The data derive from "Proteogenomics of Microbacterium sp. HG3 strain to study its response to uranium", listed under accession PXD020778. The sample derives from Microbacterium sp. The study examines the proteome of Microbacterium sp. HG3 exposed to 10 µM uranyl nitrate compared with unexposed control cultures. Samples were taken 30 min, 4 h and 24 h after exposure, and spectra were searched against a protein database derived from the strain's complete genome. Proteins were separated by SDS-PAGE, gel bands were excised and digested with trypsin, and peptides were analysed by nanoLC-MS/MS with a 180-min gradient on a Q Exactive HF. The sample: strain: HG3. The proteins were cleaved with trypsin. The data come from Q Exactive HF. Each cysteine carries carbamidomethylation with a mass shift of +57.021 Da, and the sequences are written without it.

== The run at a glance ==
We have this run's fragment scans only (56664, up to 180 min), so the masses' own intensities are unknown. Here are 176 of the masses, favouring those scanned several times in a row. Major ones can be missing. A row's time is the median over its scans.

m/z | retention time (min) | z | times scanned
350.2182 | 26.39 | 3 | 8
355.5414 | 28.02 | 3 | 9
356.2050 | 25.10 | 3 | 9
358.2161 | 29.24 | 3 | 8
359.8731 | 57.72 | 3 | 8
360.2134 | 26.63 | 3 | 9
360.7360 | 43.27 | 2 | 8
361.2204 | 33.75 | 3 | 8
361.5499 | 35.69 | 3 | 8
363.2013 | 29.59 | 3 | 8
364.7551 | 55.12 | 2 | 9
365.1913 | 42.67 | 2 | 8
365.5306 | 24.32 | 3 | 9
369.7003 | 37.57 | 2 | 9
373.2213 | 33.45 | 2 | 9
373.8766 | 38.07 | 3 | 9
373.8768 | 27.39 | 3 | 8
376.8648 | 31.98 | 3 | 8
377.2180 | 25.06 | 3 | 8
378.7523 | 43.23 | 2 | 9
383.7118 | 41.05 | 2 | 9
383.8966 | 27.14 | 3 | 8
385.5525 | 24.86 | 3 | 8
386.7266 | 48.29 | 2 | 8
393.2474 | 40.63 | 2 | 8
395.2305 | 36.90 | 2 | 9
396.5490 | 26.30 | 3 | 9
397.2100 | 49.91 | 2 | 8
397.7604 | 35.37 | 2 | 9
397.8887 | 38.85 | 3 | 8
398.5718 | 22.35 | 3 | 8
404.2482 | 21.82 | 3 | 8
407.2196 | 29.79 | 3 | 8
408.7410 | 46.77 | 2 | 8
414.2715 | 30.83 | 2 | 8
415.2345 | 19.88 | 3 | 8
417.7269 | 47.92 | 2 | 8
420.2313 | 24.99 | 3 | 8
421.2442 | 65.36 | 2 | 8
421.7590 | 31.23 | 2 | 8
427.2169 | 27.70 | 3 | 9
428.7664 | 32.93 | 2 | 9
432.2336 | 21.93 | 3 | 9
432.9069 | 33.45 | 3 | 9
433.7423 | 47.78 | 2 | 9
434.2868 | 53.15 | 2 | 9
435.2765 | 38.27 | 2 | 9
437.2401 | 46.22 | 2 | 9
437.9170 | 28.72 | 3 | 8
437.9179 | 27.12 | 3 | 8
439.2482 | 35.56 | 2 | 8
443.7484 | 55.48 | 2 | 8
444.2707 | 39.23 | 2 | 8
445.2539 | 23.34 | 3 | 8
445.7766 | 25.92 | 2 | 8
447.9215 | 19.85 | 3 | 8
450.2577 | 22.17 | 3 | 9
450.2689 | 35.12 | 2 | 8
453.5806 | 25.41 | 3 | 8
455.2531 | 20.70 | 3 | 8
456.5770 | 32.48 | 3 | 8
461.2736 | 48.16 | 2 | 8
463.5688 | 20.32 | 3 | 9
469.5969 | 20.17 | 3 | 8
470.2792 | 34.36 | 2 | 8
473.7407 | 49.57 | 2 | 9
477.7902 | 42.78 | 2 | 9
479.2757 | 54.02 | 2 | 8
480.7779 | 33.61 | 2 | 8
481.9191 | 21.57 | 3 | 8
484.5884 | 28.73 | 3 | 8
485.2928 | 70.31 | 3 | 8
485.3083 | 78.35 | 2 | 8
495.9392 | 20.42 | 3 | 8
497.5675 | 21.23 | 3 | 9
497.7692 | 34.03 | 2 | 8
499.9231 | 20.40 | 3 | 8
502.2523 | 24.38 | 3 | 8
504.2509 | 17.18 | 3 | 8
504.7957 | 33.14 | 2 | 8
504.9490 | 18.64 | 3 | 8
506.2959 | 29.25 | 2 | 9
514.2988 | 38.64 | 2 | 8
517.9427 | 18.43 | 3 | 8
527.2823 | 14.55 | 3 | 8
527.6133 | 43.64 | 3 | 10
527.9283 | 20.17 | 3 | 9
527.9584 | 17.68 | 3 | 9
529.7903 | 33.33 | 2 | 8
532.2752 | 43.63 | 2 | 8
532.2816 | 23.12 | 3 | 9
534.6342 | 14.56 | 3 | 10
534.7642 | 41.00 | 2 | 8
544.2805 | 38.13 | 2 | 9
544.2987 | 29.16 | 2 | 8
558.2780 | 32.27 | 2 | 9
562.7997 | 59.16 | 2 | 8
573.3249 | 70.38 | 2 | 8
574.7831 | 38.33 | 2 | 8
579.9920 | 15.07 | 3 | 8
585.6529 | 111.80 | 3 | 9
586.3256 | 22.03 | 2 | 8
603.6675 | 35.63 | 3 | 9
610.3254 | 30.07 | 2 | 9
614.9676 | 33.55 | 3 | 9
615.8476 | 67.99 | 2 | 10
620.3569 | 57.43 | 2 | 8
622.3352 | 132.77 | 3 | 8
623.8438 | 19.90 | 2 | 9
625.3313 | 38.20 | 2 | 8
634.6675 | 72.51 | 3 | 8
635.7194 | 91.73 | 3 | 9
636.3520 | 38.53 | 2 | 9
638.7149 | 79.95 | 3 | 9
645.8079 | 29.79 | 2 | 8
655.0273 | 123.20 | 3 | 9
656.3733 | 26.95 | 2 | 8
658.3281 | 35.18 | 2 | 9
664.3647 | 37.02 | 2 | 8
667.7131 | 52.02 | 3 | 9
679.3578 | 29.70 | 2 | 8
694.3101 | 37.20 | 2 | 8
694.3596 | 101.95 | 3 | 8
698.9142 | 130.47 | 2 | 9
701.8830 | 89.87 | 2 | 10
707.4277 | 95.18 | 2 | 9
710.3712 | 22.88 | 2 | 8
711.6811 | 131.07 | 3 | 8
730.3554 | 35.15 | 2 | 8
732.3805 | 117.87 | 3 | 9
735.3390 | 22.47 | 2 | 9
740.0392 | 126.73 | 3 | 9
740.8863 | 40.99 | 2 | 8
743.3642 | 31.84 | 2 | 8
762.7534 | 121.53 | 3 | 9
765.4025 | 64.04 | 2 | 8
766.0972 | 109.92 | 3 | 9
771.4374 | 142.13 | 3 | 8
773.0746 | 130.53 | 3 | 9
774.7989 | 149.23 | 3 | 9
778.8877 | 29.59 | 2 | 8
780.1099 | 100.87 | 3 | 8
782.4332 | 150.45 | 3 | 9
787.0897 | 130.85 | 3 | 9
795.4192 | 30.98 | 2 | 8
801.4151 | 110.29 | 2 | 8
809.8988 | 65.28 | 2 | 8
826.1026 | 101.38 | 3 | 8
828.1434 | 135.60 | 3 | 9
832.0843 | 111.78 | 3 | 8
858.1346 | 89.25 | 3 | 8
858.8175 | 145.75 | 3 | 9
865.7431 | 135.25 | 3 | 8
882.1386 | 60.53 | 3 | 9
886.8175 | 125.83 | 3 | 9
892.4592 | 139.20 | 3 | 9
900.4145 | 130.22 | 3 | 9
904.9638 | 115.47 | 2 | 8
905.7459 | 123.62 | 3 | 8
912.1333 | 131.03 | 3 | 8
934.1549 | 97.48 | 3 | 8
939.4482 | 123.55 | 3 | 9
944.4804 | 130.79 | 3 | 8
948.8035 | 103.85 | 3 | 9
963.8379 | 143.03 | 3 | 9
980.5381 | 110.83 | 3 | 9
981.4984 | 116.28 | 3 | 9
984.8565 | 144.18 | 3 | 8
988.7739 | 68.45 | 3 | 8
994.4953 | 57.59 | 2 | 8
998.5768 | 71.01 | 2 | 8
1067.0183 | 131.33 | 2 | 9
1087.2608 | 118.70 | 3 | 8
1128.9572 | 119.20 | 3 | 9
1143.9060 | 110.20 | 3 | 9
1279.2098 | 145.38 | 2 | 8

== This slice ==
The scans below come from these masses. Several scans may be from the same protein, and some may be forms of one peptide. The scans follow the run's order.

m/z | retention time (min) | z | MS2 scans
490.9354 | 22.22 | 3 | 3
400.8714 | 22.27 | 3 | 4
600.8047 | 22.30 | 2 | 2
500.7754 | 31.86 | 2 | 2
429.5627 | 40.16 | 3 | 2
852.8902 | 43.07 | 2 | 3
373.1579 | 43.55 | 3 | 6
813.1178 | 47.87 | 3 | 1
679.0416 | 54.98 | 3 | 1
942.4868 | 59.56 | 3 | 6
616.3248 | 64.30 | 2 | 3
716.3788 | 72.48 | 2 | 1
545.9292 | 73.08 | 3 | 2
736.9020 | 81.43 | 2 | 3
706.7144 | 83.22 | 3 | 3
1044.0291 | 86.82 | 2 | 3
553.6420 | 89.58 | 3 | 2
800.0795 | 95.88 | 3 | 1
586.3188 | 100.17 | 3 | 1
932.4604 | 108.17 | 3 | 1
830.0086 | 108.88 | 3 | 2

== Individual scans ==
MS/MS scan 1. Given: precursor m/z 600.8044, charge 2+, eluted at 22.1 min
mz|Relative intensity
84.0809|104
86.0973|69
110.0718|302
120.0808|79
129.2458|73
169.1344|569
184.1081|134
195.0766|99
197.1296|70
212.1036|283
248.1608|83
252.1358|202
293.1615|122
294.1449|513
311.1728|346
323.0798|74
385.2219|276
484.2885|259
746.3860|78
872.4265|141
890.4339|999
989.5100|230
What it could be:
* NPVGSFDVHTK - 99%
Fragment annotation: 248.16 (y2) | 385.22 (y3) | 484.29 (y4) | 746.39 (y6) | 890.43 (y8) | 989.51 (y9) | 212.10 (b2) | 311.17 (b3) | 872.43 (y8-H2O) | 195.08 (b2-NH3) | 293.16 (b3-H2O) | 294.14 (b3-NH3) | 184.11 (a2) | 169.13 (internal-PV-CO) | 197.13 (internal-PV) | 84.08 (immonium K-NH3) | 110.07 (immonium H) | 120.08 (immonium F)

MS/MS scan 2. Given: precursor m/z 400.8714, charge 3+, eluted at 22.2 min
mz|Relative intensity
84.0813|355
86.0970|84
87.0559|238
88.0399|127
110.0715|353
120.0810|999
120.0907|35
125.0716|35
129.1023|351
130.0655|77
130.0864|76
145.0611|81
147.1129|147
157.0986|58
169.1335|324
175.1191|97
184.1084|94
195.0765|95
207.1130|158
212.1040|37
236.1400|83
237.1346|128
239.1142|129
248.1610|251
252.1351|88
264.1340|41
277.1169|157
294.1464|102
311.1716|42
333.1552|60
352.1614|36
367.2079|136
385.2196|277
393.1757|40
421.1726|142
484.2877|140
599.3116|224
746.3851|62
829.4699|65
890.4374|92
Same neutral mass as scan 1, in a different charge state and at about the same time. Shared peaks include scan 1's b2, b3, y2, y3, y4, y6 and y8.
What it could be:
* NPVGSFDVHTK - 99%
Fragment annotation: 147.11 (y1) | 248.16 (y2) | 385.22 (y3) | 484.29 (y4) | 599.31 (y5) | 746.39 (y6) | 890.44 (y8) | 212.10 (b2) | 311.17 (b3) | 129.10 (y1-H2O) | 130.09 (y1-NH3) | 367.21 (y3-H2O) | 195.08 (b2-NH3) | 294.15 (b3-NH3) | 87.06 (a1) | 184.11 (a2) | 145.06 (internal-GS) | 157.10 (internal-VG) | 237.13 (internal-VH) | 239.11 (internal-HT) | 352.16 (internal-DVH) | 84.08 (immonium K-NH3) | 88.04 (immonium D) | 110.07 (immonium H) | 120.08 (immonium F)

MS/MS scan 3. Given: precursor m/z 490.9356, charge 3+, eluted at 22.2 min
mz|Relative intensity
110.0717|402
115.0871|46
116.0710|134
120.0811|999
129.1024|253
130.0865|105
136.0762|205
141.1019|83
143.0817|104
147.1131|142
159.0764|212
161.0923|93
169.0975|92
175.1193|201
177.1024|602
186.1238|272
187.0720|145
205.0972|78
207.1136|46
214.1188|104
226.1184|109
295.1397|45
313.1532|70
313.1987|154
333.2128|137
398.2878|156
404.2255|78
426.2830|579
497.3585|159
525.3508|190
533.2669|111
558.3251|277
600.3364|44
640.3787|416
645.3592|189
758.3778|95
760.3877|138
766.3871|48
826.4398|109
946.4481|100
What it could be:
* RGVLVDADSPQSVK - 99%
Fragment annotation: 147.11 (y1) | 333.21 (y3) | 558.33 (y5) | 645.36 (y6) | 760.39 (y7) | 946.45 (y9) | 313.20 (b3) | 426.28 (b4) | 525.35 (b5) | 640.38 (b6) | 826.44 (b8) | 129.10 (y1-H2O) | 130.09 (y1-NH3) | 398.29 (a4) | 497.36 (a5) | 295.14 (internal-SPQ-H2O) | 313.15 (internal-SPQ)

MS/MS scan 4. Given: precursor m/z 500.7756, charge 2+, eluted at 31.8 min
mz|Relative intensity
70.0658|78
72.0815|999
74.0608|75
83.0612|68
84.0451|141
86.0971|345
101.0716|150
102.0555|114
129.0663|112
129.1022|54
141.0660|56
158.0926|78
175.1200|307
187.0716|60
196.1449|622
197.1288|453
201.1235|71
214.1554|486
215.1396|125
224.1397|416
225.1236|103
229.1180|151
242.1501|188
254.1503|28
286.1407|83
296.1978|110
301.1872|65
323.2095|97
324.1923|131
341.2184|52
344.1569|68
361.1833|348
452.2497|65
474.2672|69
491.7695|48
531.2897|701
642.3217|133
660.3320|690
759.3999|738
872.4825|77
What it could be:
* QLVEGIGER - 99%
Fragment annotation: 175.12 (y1) | 361.18 (y3) | 474.27 (y4) | 531.29 (y5) | 660.33 (y6) | 759.40 (y7) | 872.48 (y8) | 242.15 (b2) | 341.22 (b3) | 158.09 (y1-NH3) | 344.16 (y3-NH3) | 642.32 (y6-H2O) | 224.14 (b2-H2O) | 225.12 (b2-NH3) | 323.21 (b3-H2O) | 324.19 (b3-NH3) | 452.25 (b4-H2O) | 101.07 (a1) | 214.16 (a2) | 491.77 (parent-H2O++) | 187.07 (internal-EG) | 201.12 (internal-VE-CO) | 229.12 (internal-VE) | 286.14 (internal-VEG) | 72.08 (immonium V) | 84.05 (immonium E-H2O) | 86.10 (immonium L/I) | 102.06 (immonium E)

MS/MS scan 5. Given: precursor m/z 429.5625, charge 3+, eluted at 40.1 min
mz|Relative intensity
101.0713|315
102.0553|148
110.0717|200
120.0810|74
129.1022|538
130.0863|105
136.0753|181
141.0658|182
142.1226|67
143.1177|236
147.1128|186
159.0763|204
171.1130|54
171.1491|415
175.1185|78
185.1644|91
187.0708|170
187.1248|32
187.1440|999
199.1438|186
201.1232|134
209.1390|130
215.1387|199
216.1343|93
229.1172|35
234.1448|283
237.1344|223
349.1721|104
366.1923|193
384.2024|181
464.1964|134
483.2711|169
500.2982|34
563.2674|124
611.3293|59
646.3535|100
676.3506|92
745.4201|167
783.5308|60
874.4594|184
What it could be:
* HVFVQLVDDSK - 99%
Fragment annotation: 147.11 (y1) | 234.14 (y2) | 349.17 (y3) | 464.20 (y4) | 563.27 (y5) | 676.35 (y6) | 237.13 (b2) | 384.20 (b3) | 483.27 (b4) | 611.33 (b5) | 129.10 (y1-H2O) | 130.09 (y1-NH3) | 216.13 (y2-H2O) | 366.19 (b3-H2O) | 209.14 (a2) | 101.07 (immonium Q) | 110.07 (immonium H) | 120.08 (immonium F)

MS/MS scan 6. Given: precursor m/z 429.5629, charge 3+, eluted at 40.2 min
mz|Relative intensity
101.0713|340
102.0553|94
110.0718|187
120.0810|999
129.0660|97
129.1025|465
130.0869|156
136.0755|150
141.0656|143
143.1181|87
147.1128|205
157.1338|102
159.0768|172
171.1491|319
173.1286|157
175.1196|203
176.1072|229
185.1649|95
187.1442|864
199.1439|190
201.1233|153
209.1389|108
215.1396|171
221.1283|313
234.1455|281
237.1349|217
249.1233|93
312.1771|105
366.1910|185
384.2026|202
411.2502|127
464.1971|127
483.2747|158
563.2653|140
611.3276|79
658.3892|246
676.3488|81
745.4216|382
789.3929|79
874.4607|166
The same precursor as scan 5 and at about the same time. Recurring here: scan 5's b3, b4, b5, y1, y2, y4, y5 and y6.
What it could be:
* HVFVQLVDDSK - 99%
Fragment annotation: 147.11 (y1) | 234.15 (y2) | 464.20 (y4) | 563.27 (y5) | 676.35 (y6) | 237.13 (b2) | 384.20 (b3) | 483.27 (b4) | 611.33 (b5) | 129.10 (y1-H2O) | 130.09 (y1-NH3) | 366.19 (b3-H2O) | 209.14 (a2) | 101.07 (immonium Q) | 110.07 (immonium H) | 120.08 (immonium F)

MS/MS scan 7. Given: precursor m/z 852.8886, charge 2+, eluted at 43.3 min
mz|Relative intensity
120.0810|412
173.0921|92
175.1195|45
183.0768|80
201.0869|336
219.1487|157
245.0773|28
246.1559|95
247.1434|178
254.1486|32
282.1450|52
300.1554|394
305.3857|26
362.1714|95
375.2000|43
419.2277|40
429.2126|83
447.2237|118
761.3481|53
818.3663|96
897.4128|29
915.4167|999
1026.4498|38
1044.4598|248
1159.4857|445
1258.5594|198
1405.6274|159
What it could be:
* EAVFVDEPGPSSDEAR - 99%
Fragment annotation: 175.12 (y1) | 246.16 (y2) | 375.20 (y3) | 761.35 (y7) | 818.37 (y8) | 915.42 (y9) | 1044.46 (y10) | 1159.49 (y11) | 1258.56 (y12) | 1405.63 (y13) | 201.09 (b2) | 300.16 (b3) | 447.22 (b4) | 897.41 (y9-H2O) | 1026.45 (y10-H2O) | 183.08 (b2-H2O) | 282.15 (b3-H2O) | 429.21 (b4-H2O) | 173.09 (a2) | 419.23 (a4) | 219.15 (internal-VF-CO) | 245.08 (internal-DE) | 247.14 (internal-VF) | 362.17 (internal-FVD) | 120.08 (immonium F)

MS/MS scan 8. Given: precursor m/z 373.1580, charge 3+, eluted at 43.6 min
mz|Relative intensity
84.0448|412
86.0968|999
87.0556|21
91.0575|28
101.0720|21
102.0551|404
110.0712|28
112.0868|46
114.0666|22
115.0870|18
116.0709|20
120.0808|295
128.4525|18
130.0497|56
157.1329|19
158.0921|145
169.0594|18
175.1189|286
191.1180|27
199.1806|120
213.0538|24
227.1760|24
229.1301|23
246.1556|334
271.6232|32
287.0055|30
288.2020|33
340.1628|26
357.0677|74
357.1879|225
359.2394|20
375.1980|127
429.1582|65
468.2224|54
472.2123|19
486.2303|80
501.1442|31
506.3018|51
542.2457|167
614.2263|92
What it could be: no confident match

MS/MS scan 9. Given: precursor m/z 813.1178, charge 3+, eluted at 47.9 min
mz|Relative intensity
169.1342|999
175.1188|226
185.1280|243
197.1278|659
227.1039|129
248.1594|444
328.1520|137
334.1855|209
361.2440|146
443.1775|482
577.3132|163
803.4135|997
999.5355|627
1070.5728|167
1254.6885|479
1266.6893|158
What it could be:
* LAPVHESLRPAPVAPVPETDLTK - 90%
Fragment annotation: 248.16 (y2) | 361.24 (y3) | 577.31 (y5) | 803.41 (y7) | 999.54 (y9) | 1070.57 (y10) | 1266.69 (y12) | 185.13 (b2) | 169.13 (internal-PV-CO) | 197.13 (internal-PV) | 227.10 (internal-PE) | 328.15 (internal-PET) | 334.19 (internal-PVH) | 443.18 (internal-PETD)

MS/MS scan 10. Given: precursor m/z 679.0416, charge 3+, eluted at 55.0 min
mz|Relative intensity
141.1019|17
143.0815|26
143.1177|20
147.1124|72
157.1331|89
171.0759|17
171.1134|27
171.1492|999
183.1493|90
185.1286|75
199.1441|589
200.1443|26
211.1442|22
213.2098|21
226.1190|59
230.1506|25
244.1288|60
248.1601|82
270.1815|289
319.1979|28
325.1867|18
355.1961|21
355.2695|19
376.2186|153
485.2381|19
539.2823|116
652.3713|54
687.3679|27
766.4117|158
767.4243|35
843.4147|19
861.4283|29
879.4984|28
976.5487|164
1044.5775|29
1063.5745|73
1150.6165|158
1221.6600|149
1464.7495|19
What it could be:
* VVALSTDKASSPINLYGATK - 99%
Fragment annotation: 147.11 (y1) | 248.16 (y2) | 319.20 (y3) | 376.22 (y4) | 539.28 (y5) | 652.37 (y6) | 766.41 (y7) | 879.50 (y8) | 976.55 (y9) | 1063.57 (y10) | 1150.62 (y11) | 1221.66 (y12) | 1464.75 (y14) | 199.14 (b2) | 270.18 (b3) | 230.15 (y2-H2O) | 171.15 (a2) | 143.12 (internal-VA-CO) | 157.13 (internal-AL-CO) | 171.11 (internal-VA) | 183.15 (internal-PI-CO) | 185.13 (internal-AL) | 211.14 (internal-PI) | 244.13 (internal-DK) | 325.19 (internal-PIN)

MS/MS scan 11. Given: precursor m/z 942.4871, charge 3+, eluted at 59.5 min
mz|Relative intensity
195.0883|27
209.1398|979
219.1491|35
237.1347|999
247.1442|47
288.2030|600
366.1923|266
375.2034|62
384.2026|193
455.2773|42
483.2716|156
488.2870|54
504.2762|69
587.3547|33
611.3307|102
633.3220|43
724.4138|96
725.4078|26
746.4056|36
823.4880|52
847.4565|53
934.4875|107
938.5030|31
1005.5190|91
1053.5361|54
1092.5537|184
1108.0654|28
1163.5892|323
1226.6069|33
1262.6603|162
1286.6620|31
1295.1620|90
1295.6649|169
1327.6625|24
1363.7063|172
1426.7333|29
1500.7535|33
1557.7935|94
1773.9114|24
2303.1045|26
Relative to scan 6, the neutral mass is about 1538.77 Da heavier. Shared peaks include scan 6's b2, b3, b4 and b5.
What it could be:
* HVFVQLVDDSKGHTVASASTLETDLR - 99%
Fragment annotation: 288.20 (y2) | 504.28 (y4) | 633.32 (y5) | 746.41 (y6) | 847.46 (y7) | 934.49 (y8) | 1005.52 (y9) | 1092.55 (y10) | 1163.59 (y11) | 1262.66 (y12) | 1363.71 (y13) | 1500.75 (y14) | 1557.79 (y15) | 1108.07 (y21++) | 1295.16 (y24++) | 237.13 (b2) | 384.20 (b3) | 483.27 (b4) | 611.33 (b5) | 724.41 (b6) | 823.49 (b7) | 938.50 (b8) | 1053.54 (b9) | 366.19 (b3-H2O) | 209.14 (a2) | 455.28 (a4) | 195.09 (internal-GH) | 219.15 (internal-VF-CO) | 247.14 (internal-VF) | 375.20 (internal-FVQ) | 488.29 (internal-FVQL) | 1295.66 (y24++ M+1)

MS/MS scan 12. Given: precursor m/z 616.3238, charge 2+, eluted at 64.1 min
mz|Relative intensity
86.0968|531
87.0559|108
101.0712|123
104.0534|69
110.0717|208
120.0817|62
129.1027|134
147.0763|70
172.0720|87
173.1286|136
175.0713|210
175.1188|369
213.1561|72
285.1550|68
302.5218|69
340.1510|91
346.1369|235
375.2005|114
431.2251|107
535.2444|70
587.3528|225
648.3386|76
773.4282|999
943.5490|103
What it could be:
* SSNGIWLVAER - 99%
Fragment annotation: 175.12 (y1) | 375.20 (y3) | 587.35 (y5) | 773.43 (y6) | 943.55 (y8) | 175.07 (b2) | 346.14 (b4) | 147.08 (a2) | 172.07 (internal-NG) | 285.16 (internal-NGI) | 86.10 (immonium L/I) | 87.06 (immonium N)

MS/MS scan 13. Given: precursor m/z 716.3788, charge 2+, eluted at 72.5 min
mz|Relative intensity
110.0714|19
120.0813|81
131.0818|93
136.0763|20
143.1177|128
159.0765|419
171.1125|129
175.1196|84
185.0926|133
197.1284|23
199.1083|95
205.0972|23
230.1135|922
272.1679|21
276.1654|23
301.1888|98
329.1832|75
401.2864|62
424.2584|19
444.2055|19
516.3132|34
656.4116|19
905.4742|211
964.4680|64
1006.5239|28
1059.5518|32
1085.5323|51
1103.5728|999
What it could be:
* SAAVPTPYEDLLR - 99%
Fragment annotation: 175.12 (y1) | 401.29 (y3) | 516.31 (y4) | 905.47 (y7) | 1006.52 (y8) | 1103.57 (y9) | 159.08 (b2) | 230.11 (b3) | 329.18 (b4) | 131.08 (a2) | 301.19 (a4) | 143.12 (internal-AV-CO) | 171.11 (internal-AV) | 197.13 (internal-VP) | 199.11 (internal-PT) | 136.08 (immonium Y)

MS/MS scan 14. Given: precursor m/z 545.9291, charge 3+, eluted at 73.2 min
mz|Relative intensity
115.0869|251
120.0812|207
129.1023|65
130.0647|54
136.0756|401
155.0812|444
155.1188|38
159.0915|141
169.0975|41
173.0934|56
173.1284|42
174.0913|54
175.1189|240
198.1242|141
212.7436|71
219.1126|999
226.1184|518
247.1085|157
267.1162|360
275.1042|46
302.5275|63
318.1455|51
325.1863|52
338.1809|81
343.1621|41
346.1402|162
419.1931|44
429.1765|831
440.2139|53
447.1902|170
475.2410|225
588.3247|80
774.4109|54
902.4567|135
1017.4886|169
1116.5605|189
What it could be:
* YMPQVDQWLHYR - 99%
Fragment annotation: 175.12 (y1) | 338.18 (y2) | 475.24 (y3) | 588.32 (y4) | 774.41 (y5) | 902.46 (y6) | 1017.49 (y7) | 1116.56 (y8) | 267.12 (a2) | 325.19 (internal-PQV) | 343.16 (internal-QVD) | 440.21 (internal-PQVD) | 136.08 (immonium Y) | 159.09 (immonium W)

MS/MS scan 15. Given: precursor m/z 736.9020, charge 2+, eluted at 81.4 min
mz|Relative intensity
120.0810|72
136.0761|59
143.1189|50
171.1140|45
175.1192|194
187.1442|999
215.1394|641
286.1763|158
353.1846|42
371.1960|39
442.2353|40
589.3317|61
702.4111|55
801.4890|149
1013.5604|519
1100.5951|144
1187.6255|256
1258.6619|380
What it could be:
* TLASSPDVLSLVDR - 99%
Fragment annotation: 175.12 (y1) | 589.33 (y5) | 702.41 (y6) | 801.49 (y7) | 1013.56 (y9) | 1100.60 (y10) | 1187.63 (y11) | 1258.66 (y12) | 215.14 (b2) | 286.18 (b3) | 442.24 (b5-H2O) | 187.14 (a2)

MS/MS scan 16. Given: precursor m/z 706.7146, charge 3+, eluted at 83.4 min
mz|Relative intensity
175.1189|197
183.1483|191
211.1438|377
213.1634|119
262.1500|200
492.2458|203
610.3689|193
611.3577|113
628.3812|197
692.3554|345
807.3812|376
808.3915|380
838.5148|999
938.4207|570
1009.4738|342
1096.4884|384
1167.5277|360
What it could be:
* RISVATPLLASAMDTVTESR - 99%
Fragment annotation: 175.12 (y1) | 262.15 (y2) | 492.25 (y4) | 692.36 (y6) | 807.38 (y7) | 938.42 (y8) | 1009.47 (y9) | 1096.49 (y10) | 1167.53 (y11) | 628.38 (b6) | 838.51 (b8) | 610.37 (b6-H2O) | 611.36 (b6-NH3) | 183.15 (internal-PL-CO) | 211.14 (internal-PL) | 808.39 (y7 M+1)

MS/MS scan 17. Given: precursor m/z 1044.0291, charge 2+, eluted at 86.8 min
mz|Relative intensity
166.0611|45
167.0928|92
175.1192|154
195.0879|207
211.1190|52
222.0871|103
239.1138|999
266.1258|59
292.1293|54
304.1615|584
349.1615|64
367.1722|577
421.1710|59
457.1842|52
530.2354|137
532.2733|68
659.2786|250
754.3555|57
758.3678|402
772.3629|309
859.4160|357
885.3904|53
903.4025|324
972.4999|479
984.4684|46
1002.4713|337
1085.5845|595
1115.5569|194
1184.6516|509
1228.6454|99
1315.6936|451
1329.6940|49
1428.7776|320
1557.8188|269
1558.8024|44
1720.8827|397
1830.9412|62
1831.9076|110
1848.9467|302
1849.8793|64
What it could be:
* THQYELMVILTPEIDER - 99%
Fragment annotation: 175.12 (y1) | 304.16 (y2) | 532.27 (y4) | 758.37 (y6) | 859.42 (y7) | 972.50 (y8) | 1085.58 (y9) | 1184.65 (y10) | 1315.69 (y11) | 1428.78 (y12) | 1557.82 (y13) | 1720.88 (y14) | 1848.95 (y15) | 239.11 (b2) | 367.17 (b3) | 530.24 (b4) | 659.28 (b5) | 772.36 (b6) | 903.40 (b7) | 1002.47 (b8) | 1115.56 (b9) | 1228.65 (b10) | 1329.69 (b11) | 1830.94 (y15-H2O) | 1831.91 (y15-NH3) | 349.16 (b3-H2O) | 754.36 (b6-H2O) | 885.39 (b7-H2O) | 984.47 (b8-H2O) | 211.12 (a2) | 266.13 (internal-HQ) | 292.13 (internal-QY) | 421.17 (internal-QYE)

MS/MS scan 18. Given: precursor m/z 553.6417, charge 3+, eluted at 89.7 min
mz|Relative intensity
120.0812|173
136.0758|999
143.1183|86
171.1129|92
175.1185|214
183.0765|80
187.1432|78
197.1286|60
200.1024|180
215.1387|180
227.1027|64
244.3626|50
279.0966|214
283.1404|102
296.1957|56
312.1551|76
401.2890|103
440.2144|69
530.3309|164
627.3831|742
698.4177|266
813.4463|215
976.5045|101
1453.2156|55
What it could be:
* AQTLVGLYDAPEILR - 99%
Fragment annotation: 175.12 (y1) | 401.29 (y3) | 530.33 (y4) | 627.38 (y5) | 698.42 (y6) | 813.45 (y7) | 976.50 (y8) | 200.10 (b2) | 183.08 (b2-NH3) | 283.14 (b3-H2O) | 143.12 (internal-GL-CO) | 171.11 (internal-GL) | 187.14 (internal-TL-CO) | 197.13 (internal-TL-H2O) | 215.14 (internal-TL) | 227.10 (internal-PE) | 279.10 (internal-YD) | 136.08 (immonium Y)

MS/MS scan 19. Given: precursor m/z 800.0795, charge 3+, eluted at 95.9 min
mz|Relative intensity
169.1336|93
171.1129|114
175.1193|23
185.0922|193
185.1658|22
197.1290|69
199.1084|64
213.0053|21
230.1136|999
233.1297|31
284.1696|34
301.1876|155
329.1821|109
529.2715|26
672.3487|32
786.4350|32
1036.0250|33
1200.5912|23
What it could be:
* SAAVPTPYEDLLRDVLESGTHK - 60%
* other - 40%
Fragment annotation: 284.17 (y2) | 529.27 (y5) | 230.11 (b3) | 329.18 (b4) | 301.19 (a4) | 169.13 (internal-VP-CO) | 171.11 (internal-AV) | 197.13 (internal-VP) | 199.11 (internal-PT)

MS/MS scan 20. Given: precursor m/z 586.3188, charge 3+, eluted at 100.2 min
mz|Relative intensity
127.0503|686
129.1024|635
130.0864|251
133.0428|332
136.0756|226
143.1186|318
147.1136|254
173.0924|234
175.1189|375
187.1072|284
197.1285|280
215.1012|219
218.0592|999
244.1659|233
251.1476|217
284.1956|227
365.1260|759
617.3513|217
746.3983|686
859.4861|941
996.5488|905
What it could be:
* CGFLGLLHLEIVTER - 99%
Fragment annotation: 175.12 (y1) | 617.35 (y5) | 746.40 (y6) | 859.49 (y7) | 996.55 (y8) | 218.06 (b2) | 365.13 (b3) | 133.04 (a1) | 251.15 (internal-LH) | 284.20 (internal-LGL)

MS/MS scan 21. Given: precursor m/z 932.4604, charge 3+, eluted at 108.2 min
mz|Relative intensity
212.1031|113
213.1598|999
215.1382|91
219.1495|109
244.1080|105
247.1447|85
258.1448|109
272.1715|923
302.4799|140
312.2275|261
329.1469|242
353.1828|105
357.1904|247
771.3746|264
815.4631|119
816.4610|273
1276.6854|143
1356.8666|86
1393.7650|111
What it could be: no reliable match

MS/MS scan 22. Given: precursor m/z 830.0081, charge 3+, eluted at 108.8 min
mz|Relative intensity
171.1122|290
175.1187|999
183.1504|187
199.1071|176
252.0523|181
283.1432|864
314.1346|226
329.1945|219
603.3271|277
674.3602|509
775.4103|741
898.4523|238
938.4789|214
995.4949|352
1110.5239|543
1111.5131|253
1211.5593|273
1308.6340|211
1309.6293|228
What it could be: no reliable match

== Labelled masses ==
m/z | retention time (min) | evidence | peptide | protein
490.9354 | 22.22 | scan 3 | RGVLVDADSPQSVK | -
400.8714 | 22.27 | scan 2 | NPVGSFDVHTK | -
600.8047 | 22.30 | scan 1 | NPVGSFDVHTK | -
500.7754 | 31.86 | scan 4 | QLVEGIGER | Isocitrate lyase/phosphoenolpyruvate mutase family protein (A0AAJ5SH37)
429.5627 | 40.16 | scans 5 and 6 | HVFVQLVDDSK | rplR
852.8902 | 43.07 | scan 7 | EAVFVDEPGPSSDEAR | orn
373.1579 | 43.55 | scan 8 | unassigned | -
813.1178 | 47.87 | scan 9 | LAPVHESLRPAPVAPVPETDLTK | -
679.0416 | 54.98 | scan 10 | VVALSTDKASSPINLYGATK | -
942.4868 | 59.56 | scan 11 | HVFVQLVDDSKGHTVASASTLETDLR | rplR
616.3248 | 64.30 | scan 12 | SSNGIWLVAER | -
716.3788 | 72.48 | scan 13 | SAAVPTPYEDLLR | Thymidylate synthase (A0ACD4B214)
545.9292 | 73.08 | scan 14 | YMPQVDQWLHYR | orn
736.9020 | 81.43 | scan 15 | TLASSPDVLSLVDR | -
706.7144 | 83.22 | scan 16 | RISVATPLLASAMDTVTESR | -
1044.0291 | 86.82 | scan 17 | THQYELMVILTPEIDER | rpsF
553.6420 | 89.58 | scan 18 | AQTLVGLYDAPEILR | Isocitrate lyase/phosphoenolpyruvate mutase family protein (A0AAJ5SH37)
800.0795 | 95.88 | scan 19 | SAAVPTPYEDLLRDVLESGTHK (uncertain) | Thymidylate synthase (A0ACD4B214), if the peptide is right
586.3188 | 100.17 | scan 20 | CGFLGLLHLEIVTER | -
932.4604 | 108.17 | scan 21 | unassigned | -
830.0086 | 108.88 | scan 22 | unassigned | -

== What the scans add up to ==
- Scans 4 and 18: 2 peptides of Isocitrate lyase/phosphoenolpyruvate mutase family protein (PWF71_09870, A0AAJ5SH37, Microbacterium maritypicum). These scans cover residues 7-21 and 189-197 of its 256 residues.
- Scans 5, 6 and 11: 2 peptides of 50S ribosomal protein L18 (rplR, A0ACD4B450, Microbacterium maritypicum). These scans cover residues 38-63 of its 119 residues.
- Scans 7 and 14: 2 peptides of Oligoribonuclease (orn, A0ACD4B1E9, Microbacterium maritypicum). These scans cover residues 121-132 and 179-194 of its 208 residues.